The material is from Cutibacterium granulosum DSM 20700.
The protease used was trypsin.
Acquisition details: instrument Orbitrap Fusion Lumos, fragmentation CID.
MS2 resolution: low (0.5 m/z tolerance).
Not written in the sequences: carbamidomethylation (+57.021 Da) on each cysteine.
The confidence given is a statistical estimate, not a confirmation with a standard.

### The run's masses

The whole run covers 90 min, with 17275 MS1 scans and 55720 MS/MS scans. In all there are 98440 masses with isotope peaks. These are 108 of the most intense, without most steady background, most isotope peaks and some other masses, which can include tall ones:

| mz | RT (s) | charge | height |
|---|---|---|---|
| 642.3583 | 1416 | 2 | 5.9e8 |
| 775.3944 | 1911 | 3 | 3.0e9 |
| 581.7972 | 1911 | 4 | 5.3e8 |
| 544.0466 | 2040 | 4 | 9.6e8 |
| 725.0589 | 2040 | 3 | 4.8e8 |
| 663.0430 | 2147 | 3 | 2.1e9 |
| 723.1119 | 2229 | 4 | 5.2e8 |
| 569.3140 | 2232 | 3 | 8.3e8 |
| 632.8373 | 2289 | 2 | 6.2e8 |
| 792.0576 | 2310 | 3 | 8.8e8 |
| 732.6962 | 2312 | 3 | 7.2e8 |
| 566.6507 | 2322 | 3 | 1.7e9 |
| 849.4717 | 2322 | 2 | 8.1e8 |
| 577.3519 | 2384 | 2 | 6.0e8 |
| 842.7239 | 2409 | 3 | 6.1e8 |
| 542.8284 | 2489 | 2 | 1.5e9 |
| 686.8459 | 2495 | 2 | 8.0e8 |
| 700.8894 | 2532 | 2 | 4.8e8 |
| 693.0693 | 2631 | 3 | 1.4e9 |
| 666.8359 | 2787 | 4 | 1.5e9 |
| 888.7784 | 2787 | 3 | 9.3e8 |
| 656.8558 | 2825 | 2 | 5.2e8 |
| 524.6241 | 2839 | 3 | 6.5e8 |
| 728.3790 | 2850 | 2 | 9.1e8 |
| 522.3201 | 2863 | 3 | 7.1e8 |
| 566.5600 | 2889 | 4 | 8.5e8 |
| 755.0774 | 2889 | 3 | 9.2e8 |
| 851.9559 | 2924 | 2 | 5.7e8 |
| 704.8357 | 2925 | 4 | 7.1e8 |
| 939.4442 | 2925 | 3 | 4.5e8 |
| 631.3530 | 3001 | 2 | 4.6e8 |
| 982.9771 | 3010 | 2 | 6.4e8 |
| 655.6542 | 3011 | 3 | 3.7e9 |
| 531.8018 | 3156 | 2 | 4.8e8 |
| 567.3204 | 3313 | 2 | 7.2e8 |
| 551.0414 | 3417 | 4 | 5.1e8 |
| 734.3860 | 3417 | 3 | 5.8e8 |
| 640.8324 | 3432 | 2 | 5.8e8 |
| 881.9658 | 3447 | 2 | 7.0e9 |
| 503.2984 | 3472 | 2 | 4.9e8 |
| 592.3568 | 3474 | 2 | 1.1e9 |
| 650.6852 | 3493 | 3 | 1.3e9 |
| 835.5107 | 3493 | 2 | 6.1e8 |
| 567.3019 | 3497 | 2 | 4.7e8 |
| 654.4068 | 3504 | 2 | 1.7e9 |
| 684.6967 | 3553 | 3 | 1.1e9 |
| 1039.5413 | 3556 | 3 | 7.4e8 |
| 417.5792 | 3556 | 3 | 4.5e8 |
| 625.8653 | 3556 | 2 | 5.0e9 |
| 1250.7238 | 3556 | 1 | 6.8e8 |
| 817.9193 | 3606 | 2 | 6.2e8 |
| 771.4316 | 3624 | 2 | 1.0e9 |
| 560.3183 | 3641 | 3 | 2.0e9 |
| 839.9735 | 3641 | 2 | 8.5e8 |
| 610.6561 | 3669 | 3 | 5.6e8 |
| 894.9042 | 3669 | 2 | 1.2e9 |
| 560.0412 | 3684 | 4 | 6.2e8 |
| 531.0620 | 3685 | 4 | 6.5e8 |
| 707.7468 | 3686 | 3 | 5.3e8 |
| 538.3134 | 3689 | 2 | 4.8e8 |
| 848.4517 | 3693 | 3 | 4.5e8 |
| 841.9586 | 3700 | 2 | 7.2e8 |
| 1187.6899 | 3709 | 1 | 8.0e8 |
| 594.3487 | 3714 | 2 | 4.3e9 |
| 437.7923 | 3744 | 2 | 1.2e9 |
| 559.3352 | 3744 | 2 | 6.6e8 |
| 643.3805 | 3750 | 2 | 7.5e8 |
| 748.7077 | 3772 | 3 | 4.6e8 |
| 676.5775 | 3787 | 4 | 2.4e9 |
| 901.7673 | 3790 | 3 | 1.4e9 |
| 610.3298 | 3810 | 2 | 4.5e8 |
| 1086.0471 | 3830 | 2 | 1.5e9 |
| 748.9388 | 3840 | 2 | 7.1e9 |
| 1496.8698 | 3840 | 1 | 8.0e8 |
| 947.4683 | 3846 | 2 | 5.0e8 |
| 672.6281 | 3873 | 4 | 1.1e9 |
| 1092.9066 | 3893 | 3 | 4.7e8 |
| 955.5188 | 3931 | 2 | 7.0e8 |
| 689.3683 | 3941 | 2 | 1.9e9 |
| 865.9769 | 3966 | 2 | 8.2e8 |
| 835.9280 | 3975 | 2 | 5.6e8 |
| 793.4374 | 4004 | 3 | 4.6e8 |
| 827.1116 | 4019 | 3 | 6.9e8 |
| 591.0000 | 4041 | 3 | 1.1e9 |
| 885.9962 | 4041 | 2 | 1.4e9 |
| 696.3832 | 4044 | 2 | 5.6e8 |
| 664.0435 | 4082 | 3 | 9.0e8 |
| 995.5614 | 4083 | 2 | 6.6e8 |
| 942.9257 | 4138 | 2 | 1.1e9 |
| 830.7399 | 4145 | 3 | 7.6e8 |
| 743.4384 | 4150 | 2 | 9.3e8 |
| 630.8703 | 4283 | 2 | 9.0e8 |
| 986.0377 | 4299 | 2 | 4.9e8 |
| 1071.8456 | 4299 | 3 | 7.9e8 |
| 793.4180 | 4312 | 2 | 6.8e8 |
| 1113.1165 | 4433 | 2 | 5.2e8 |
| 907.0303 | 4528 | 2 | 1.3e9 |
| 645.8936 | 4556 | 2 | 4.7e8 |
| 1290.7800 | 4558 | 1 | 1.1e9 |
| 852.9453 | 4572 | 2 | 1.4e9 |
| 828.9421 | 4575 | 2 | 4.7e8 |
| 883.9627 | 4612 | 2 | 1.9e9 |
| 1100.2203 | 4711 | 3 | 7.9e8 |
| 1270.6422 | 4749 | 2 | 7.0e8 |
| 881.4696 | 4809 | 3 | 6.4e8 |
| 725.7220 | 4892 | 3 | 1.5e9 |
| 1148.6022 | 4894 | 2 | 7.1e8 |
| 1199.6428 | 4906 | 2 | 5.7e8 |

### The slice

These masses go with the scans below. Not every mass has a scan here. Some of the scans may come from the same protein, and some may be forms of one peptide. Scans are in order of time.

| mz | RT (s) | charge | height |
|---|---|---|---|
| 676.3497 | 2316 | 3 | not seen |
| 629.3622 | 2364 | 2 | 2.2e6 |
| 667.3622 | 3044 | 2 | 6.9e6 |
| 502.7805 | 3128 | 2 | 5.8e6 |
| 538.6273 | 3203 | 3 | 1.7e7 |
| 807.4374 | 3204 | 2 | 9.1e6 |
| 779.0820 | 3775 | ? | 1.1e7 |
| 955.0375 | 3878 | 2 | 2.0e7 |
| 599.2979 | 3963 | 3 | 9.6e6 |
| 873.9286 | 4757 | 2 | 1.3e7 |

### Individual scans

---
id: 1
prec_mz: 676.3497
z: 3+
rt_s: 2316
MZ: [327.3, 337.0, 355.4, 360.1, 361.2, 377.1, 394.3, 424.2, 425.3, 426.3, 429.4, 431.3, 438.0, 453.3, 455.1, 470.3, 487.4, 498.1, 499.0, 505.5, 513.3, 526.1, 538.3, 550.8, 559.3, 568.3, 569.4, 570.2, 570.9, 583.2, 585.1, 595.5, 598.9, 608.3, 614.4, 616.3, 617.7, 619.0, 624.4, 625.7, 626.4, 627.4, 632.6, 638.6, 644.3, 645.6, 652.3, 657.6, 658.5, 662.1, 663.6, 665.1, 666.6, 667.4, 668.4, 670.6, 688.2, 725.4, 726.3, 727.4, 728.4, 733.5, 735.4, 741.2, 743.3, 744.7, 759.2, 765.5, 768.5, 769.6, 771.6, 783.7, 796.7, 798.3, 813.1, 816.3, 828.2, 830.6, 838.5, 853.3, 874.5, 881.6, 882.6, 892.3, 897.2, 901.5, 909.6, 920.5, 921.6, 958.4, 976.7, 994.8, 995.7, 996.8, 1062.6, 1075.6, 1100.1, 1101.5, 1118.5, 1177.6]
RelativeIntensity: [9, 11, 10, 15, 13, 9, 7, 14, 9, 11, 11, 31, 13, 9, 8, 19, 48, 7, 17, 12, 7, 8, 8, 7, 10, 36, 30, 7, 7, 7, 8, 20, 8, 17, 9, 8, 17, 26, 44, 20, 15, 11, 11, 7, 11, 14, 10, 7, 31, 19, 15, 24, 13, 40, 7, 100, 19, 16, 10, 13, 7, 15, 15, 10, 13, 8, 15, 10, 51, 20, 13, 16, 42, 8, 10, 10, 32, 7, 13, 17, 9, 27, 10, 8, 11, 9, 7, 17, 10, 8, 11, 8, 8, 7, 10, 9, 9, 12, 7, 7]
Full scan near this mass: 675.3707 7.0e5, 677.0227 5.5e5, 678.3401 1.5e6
Sequence: EDKGFEAAQAAIATHQAIR - firm
Source protein: 6,7-dimethyl-8-ribityllumazine synthase (ribH, U1FB08)
Fragment annotation: prec-H2O^3 (670.6); y(4) (487.4); y(5) (624.4); y(7) (796.7); y(16)^2 (828.2); y(6) (725.4); b(9) (976.7); b(12)^2 (616.3); y(17)^2 (892.3); y(8) (909.6); y(11)^3 (394.3); b(8)-H2O (830.6); b(11) (1118.5)

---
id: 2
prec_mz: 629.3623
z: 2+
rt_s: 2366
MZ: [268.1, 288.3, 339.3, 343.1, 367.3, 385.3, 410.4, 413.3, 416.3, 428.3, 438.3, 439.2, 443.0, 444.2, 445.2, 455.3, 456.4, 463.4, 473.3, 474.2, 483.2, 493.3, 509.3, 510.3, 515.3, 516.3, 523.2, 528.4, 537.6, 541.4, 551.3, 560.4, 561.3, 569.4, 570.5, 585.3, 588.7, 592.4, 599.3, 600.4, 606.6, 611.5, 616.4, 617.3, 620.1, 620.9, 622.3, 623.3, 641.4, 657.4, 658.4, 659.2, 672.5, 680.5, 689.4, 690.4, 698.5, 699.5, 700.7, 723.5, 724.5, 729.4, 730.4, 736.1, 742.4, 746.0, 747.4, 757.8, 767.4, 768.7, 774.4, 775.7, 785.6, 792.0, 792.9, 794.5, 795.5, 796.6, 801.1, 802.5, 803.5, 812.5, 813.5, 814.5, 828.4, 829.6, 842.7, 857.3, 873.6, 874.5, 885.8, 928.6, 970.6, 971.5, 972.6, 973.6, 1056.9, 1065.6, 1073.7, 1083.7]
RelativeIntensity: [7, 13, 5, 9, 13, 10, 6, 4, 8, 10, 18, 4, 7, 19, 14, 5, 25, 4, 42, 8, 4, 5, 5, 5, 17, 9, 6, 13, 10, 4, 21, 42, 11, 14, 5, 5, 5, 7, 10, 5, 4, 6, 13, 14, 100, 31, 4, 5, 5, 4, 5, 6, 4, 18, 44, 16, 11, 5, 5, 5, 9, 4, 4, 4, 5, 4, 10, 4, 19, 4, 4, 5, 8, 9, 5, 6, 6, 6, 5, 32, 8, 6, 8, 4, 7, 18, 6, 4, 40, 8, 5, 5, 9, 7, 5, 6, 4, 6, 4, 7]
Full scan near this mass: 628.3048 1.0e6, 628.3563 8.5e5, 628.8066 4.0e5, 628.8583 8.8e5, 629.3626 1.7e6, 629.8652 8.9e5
Sequence: IATVALESGQLR - firm
Source protein: Phospholipase (H641_05773, U1FBG6)
Fragment annotation: prec-H2O^2 (620.1); y(6) (689.4); y(5) (560.4); y(4) (473.3); y(8) (873.6); y(7) (802.5); b(5) (456.4); b(6)-H2O (551.3); b(7)-H2O (680.5); b(5)-H2O (438.3); y(6) iso1 (690.4); b(6) (569.4); b(4)-H2O (367.3); y(2) (288.3); b(7) (698.5); y(5) iso1 (561.3); y(10)^2 (537.6); a(5) or y(8)-H2O^2 (428.3); b(4) (385.3); b(10) (970.6); y(3) (416.3); y(4) iso1 (474.2); y(7) iso1 (803.5); y(8) iso1 (874.5); b(11) (1083.7); b(11)-H2O (1065.6); b(7) iso1 (699.5); b(6) iso1 (570.5); y(4)-H2O (455.3); a(6) (541.4); y(10) (1073.7); b(5)-H2O iso1 (439.2)

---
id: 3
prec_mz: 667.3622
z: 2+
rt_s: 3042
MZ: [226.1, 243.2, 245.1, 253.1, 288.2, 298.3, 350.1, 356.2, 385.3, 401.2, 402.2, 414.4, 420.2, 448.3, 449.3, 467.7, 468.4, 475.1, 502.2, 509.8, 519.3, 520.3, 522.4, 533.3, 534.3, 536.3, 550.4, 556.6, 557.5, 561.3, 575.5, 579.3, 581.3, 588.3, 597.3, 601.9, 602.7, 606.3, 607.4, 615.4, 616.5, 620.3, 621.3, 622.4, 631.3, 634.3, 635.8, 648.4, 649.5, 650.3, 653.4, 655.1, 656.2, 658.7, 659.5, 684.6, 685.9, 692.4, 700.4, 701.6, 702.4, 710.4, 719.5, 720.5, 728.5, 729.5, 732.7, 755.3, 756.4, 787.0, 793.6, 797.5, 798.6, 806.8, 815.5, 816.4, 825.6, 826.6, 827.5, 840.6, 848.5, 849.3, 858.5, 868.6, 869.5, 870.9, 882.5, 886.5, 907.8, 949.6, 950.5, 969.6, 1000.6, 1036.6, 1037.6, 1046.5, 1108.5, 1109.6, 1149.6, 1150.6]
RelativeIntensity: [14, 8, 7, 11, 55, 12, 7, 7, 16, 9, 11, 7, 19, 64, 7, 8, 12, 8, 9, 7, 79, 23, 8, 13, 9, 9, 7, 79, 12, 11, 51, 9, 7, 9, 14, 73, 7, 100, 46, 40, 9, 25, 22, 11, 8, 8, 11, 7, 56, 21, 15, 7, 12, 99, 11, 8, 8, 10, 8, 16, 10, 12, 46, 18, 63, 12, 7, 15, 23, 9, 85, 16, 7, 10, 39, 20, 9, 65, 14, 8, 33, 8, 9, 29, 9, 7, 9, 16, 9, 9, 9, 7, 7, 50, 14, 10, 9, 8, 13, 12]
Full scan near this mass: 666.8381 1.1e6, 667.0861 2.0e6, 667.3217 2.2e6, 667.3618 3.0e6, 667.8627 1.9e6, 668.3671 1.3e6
Sequence: AIISTELSACRL - firm
Source protein: ATP phosphoribosyltransferase (hisG, U1EUQ0)
Fragment annotation: y(5) (606.3); prec-H2O^2 (658.7); y(4) (519.3); b(11)^2 (601.9); y(3) (448.3); b(7) (728.5); y(2) (288.2); y(10)^2 (575.5); y(9) (1036.6); y(5) iso1 (607.4); y(6) (719.5); b(6) (615.4); b(8) (815.5); y(7) (848.5); y(4) iso1 (520.3); b(8) iso1 (816.4); y(6) iso1 (720.5); b(8)-H2O (797.5); b(9) (886.5); b(4) (385.3); b(6)-H2O (597.3); y(9) iso1 (1037.6); y(10) (1149.6); b(7) iso1 (729.5); b(3) (298.3); b(7)-H2O (710.4); b(5)-H2O (468.4); b(10) (1046.5); y(6)-NH3 (702.4); y(5)-H2O (588.3); y(8) (949.6); y(4)-NH3 (502.2); b(6) iso1 (616.5); y(7) iso1 (849.3); a(7) (700.4); y(9)-H2O^2 (509.8); b(8)-H2O iso1 (798.6); y(3) iso1 (449.3)

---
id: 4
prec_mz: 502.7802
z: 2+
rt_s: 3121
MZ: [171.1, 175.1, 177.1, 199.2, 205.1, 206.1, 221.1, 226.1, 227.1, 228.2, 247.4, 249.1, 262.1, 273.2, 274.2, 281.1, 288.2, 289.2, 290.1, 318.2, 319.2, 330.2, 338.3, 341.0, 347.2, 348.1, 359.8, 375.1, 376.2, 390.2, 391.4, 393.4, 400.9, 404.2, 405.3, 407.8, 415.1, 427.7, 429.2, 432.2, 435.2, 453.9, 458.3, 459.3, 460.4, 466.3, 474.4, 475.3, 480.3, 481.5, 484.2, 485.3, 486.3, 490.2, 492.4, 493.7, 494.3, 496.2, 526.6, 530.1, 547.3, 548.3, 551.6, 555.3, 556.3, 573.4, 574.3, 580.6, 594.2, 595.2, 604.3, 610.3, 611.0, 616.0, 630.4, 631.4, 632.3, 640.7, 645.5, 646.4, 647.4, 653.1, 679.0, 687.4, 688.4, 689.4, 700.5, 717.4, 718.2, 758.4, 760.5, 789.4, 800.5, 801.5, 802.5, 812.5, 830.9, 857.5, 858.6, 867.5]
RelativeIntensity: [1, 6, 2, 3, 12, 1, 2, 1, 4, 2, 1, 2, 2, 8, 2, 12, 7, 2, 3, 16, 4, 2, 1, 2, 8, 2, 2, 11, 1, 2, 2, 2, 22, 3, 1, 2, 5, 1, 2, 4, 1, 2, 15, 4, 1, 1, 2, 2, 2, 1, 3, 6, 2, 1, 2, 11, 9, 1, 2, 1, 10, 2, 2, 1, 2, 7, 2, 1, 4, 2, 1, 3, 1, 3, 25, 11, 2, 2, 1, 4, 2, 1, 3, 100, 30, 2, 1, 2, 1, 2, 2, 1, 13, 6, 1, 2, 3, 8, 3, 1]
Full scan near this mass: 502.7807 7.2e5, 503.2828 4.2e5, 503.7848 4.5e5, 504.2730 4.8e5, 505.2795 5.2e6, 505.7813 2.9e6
Sequence: FGIGGDGLLR - firm
Source protein: Diaminopimelate epimerase (dapF, U1GNN1)
Fragment annotation: y(7) (687.4); y(7) iso1 (688.4); y(6) (630.4); y(8)^2 (400.9); b(3) (318.2); y(4) (458.3); y(8) (800.5); b(2) (205.1); y(6) iso1 (631.4); b(4) (375.1); prec-H2O^2 (493.7); b(6) (547.3); a(4) (347.2); y(9) (857.5); y(2) (288.2); y(5) (573.4); y(1) (175.1); y(8) iso1 (801.5); y(4) iso1 (459.3); b(5) (432.2); a(5) (404.2); y(9) iso1 (858.6); b(6) iso1 (548.3); b(9)-H2O (812.5); y(5) iso1 (574.3); b(4) iso1 (376.2)

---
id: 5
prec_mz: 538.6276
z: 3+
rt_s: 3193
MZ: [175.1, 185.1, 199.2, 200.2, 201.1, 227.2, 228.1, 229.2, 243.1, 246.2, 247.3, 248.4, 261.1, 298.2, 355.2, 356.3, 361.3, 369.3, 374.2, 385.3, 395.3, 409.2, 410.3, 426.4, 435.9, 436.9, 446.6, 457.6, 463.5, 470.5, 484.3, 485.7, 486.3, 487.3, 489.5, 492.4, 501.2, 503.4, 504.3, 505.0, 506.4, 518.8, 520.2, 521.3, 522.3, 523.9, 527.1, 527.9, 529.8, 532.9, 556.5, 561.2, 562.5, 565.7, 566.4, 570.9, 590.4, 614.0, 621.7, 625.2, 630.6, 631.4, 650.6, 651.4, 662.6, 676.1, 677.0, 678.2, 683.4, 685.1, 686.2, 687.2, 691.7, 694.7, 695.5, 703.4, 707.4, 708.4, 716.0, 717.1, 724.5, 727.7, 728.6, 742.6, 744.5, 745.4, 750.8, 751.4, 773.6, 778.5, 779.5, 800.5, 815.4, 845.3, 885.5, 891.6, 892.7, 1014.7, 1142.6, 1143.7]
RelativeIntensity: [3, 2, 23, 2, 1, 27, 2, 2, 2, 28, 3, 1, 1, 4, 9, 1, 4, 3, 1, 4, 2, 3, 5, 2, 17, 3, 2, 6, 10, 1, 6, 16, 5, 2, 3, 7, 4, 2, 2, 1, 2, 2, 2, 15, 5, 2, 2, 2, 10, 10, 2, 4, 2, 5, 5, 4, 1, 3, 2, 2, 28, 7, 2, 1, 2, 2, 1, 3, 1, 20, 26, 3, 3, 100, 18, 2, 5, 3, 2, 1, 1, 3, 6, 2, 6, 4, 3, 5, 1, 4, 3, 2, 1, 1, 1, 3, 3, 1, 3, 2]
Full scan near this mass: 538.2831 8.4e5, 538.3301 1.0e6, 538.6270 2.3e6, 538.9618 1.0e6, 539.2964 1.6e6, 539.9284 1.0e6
Sequence: LLQEFLTAHSIDAR - firm
Source protein: ATP phosphoribosyltransferase (hisG, U1EUQ0)
Fragment annotation: y(12)^2 (694.7); y(2) (246.2); y(11)^2 (630.6); b(2) (227.2); a(2) (199.2); b(12)^2 (685.1); y(8)^2 (435.9); y(12)^3 (463.5); prec-H2O^3 (532.9); b(3) (355.2); b(5) (631.4); y(9)^2 (492.4); b(4) (484.3); b(6) (744.5); y(7)^2 (385.3); y(3) (361.3); b(10)^2 (570.9); y(1) (175.1); b(3) iso1 (356.3)

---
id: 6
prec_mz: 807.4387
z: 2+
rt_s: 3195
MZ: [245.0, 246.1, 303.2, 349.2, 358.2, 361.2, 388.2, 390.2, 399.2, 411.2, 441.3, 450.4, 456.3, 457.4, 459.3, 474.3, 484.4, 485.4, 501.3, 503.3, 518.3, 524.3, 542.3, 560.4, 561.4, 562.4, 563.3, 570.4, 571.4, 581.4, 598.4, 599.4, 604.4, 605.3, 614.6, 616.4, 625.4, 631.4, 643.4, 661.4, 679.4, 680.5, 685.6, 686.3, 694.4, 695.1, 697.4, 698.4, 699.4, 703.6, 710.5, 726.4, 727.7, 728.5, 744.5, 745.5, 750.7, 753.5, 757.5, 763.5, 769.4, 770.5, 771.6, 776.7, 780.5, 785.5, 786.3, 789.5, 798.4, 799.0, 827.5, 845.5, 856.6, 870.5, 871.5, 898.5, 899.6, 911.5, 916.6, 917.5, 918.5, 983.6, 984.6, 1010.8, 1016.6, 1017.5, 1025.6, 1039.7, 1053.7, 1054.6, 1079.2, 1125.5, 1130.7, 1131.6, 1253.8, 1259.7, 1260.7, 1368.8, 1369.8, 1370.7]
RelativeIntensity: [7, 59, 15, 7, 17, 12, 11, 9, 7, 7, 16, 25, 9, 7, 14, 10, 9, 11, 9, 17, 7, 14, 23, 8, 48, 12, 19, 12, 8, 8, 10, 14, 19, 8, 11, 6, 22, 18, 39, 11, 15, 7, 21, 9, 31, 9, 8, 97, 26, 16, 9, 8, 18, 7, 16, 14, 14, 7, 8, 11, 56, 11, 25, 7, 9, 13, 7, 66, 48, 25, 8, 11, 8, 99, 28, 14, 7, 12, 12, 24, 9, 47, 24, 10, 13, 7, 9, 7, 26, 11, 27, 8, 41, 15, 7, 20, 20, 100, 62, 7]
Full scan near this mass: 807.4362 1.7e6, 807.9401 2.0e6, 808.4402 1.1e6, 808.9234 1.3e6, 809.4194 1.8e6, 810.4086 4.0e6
The same neutral mass as scan 5, in a different charge state and at about the same time. Recurring here: that scan's b(4), b(5), b(6), y(2), y(3) and y(12)^2.
Sequence: LLQEFLTAHSIDAR - firm
Source protein: ATP phosphoribosyltransferase (hisG, U1EUQ0)
Fragment annotation: b(12) (1368.8); y(8) (870.5); y(6) (698.4); b(12) iso1 (1369.8); y(2) (246.1); y(7) (769.4); y(5) (561.4); prec-H2O^2 (798.4); y(9) (983.6); y(10) (1130.7); y(12)^2 (694.4); y(8) iso1 (871.5); b(9) (1053.7); y(6) iso1 (699.4); y(9) iso1 (984.6); y(11) (1259.7); y(11) iso1 (1260.7); b(5) (631.4); b(6) (744.5); y(10) iso1 (1131.6); b(8)-H2O (898.5); y(3) (361.2); y(5) iso1 (562.4); b(8) (916.6); b(9) iso1 (1054.6); b(7) (845.5); y(7) iso1 (770.5); y(4) (474.3); b(4) (484.4); a(9) (1025.6); a(4) or y(4)-H2O (456.3); b(7)-H2O (827.5); b(6)-H2O (726.4); b(11) (1253.8)

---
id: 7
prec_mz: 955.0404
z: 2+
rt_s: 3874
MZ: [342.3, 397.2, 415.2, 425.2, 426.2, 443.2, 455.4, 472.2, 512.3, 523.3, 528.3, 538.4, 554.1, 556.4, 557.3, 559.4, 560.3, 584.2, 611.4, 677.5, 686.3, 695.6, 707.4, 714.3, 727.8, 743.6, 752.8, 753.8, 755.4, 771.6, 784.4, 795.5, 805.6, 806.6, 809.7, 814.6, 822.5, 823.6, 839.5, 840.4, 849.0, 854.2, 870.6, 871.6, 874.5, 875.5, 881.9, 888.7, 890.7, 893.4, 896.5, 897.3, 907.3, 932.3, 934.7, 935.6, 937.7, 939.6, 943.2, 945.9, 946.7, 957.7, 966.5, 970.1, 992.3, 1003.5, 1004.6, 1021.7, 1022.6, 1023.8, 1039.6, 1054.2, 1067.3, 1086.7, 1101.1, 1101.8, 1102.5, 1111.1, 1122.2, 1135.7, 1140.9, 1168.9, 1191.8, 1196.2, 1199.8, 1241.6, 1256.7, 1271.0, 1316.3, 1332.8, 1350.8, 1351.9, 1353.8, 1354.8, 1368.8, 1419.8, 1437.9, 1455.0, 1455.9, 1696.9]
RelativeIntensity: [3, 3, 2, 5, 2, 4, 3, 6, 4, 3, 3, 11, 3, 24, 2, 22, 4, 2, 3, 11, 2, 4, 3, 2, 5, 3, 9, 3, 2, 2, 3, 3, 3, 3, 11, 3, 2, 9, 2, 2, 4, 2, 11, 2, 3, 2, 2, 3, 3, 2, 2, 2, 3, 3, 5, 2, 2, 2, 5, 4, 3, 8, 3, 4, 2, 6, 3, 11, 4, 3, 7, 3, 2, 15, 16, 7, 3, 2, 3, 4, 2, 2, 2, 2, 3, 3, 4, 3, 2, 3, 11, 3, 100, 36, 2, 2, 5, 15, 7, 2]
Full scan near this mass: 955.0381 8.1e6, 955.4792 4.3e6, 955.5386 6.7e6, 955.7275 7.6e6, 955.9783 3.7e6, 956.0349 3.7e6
Sequence: VIELTPGLESPTISPLSR - firm
Source protein: ATP phosphoribosyltransferase (hisG, U1EUQ0)
Fragment annotation: y(13) (1353.8); y(13) iso1 (1354.8); b(5) (556.4); y(5) (559.4); y(14) (1455.0); y(10) (1086.7); y(8) (870.6); b(5)-H2O (538.4); b(13) (1350.8); y(13)^2 (677.5); b(10)-H2O (1021.7); b(8) (823.6); y(9) (957.7); b(10) (1039.6); y(14) iso1 (1455.9); b(9)-H2O (934.7); b(10)-H2O iso1 (1022.6); y(12) (1256.7); y(5) iso1 (560.3); a(8) (795.5); b(13)-H2O (1332.8); a(5) (528.3); b(8)-H2O (805.6); b(13) iso1 (1351.9); y(11) (1199.8); b(3) (342.3); b(5) iso1 (557.3); y(8) iso1 (871.6); y(16) (1696.9); b(14)-H2O (1419.8); y(9)-H2O (939.6); b(9)-H2O iso1 (935.6)

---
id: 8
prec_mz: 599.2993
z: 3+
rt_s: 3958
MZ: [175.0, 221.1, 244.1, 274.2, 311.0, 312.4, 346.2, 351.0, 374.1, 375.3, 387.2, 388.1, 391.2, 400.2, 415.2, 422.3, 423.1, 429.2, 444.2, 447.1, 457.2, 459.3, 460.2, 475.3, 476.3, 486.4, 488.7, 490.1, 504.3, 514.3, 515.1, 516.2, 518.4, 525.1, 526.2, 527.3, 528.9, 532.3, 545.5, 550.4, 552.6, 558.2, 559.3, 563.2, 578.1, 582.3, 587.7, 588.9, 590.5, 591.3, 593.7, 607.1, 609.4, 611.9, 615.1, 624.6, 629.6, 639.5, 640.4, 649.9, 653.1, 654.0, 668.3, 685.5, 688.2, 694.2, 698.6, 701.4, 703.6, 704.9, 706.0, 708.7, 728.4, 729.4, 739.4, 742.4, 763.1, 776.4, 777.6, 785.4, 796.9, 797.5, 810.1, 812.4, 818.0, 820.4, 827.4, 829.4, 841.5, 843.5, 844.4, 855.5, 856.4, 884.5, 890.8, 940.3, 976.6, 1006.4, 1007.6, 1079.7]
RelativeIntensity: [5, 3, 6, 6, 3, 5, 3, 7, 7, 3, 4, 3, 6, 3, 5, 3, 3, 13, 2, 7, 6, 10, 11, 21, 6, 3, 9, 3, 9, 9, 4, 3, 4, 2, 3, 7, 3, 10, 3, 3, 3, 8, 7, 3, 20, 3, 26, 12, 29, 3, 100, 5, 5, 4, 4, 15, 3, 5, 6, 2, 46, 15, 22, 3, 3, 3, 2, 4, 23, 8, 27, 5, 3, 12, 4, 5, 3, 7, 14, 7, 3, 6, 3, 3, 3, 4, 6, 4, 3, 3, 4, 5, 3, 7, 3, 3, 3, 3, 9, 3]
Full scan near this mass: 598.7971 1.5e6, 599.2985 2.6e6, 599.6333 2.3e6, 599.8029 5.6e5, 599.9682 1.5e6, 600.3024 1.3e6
Sequence: QDFTGGTIFEHFLQR - good
Source protein: ATP phosphoribosyltransferase (hisG, U1EUQ0)
Fragment annotation: prec-H2O^3 (593.7); y(11)^2 (653.1); y(12)^2 (703.6); b(4)-NH3 or b(9)-H2O^2 (475.3); y(10)^2 (624.6); b(5)-NH3 (532.3); y(7)^2 (488.7); b(2) (244.1); b(3) (391.2); y(1) (175.0); y(6) (829.4); b(8) (820.4); y(7) (976.6)

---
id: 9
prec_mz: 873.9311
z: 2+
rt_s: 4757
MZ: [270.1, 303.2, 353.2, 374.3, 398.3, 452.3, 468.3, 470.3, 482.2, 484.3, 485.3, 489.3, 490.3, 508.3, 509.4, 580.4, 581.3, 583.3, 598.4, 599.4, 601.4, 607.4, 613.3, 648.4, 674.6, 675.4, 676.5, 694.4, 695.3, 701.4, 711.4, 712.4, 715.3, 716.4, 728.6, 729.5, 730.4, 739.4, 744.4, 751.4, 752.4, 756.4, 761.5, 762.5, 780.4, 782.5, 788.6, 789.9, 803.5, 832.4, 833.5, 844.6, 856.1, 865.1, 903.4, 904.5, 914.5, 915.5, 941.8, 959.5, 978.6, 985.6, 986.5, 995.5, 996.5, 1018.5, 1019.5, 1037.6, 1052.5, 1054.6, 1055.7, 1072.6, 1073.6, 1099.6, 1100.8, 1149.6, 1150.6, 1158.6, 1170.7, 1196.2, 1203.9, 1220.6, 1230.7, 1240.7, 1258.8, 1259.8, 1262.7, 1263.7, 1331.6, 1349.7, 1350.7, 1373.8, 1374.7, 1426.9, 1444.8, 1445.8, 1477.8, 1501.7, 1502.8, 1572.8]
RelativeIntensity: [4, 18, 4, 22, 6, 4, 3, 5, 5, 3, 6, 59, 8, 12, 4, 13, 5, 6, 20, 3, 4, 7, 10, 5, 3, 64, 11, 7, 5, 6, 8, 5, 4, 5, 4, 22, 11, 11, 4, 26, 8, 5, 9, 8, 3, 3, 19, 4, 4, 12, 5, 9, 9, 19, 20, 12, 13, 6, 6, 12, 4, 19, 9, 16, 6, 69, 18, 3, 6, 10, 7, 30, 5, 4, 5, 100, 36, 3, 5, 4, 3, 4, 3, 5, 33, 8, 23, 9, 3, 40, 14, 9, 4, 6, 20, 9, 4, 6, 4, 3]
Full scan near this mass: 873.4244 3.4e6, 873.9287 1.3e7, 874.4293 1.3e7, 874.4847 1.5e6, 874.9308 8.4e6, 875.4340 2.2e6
Sequence: GLVQSLMDDLWDAGAR - firm
Source protein: ATP phosphoribosyltransferase (hisG, U1EUQ0)
Fragment annotation: y(10) (1149.6); y(9) (1018.5); y(6) (675.4); y(5) (489.3); y(12) (1349.7); y(10) iso1 (1150.6); b(11) (1258.8); b(10) (1072.6); y(11) (1262.7); y(4) (374.3); b(7) (729.5); b(13) (1444.8); y(8) (903.4); b(6) (598.4); y(7) (788.6); prec-H2O^2 (865.1); y(3) (303.2); y(9) iso1 (1019.5); y(12) iso1 (1350.7); b(6)-H2O (580.4); b(9) (959.5); y(8) iso1 (904.5); b(7) iso1 (730.4); y(13)^2 (739.4); y(6) iso1 (676.5); b(10)-H2O (1054.6); b(8) (844.6); b(13) iso1 (1445.8); y(11) iso1 (1263.7); b(12) (1373.8); b(7)-H2O (711.4); y(5) iso1 (490.3); b(11) iso1 (1259.8); b(5) (485.3); b(4) (398.3); b(14) (1501.7); b(11)-H2O (1240.7); b(10) iso1 (1073.6); b(14) iso1 (1502.8); y(13) (1477.8); b(3) (270.1); y(8)^2 (452.3); b(12) iso1 (1374.7); b(15) (1572.8); a(11) (1230.7); b(6) iso1 (599.4); b(5)-NH3 (468.3); y(12)-H2O (1331.6)

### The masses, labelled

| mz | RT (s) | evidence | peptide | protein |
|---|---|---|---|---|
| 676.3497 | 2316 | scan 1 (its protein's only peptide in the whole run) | EDKGFEAAQAAIATHQAIR | ribH (rests on one peptide) |
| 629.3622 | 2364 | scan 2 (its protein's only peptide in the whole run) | IATVALESGQLR | Phospholipase (U1FBG6) (rests on one peptide) |
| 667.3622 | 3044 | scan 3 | AIISTELSACRL | hisG |
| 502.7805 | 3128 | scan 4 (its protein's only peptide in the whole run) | FGIGGDGLLR | dapF (rests on one peptide) |
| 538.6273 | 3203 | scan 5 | LLQEFLTAHSIDAR | hisG |
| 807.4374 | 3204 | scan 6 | LLQEFLTAHSIDAR | hisG |
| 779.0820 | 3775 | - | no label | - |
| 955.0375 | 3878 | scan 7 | VIELTPGLESPTISPLSR | hisG |
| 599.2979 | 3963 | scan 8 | QDFTGGTIFEHFLQR | hisG |
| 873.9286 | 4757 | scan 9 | GLVQSLMDDLWDAGAR | hisG |

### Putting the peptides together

- Scans 3, 5, 6, 7, 8 and 9: 5 peptides of ATP phosphoribosyltransferase (hisG, U1EUQ0). These scans cover residues 135-148, 201-215, 240-257 and 270-297 of its 297 residues.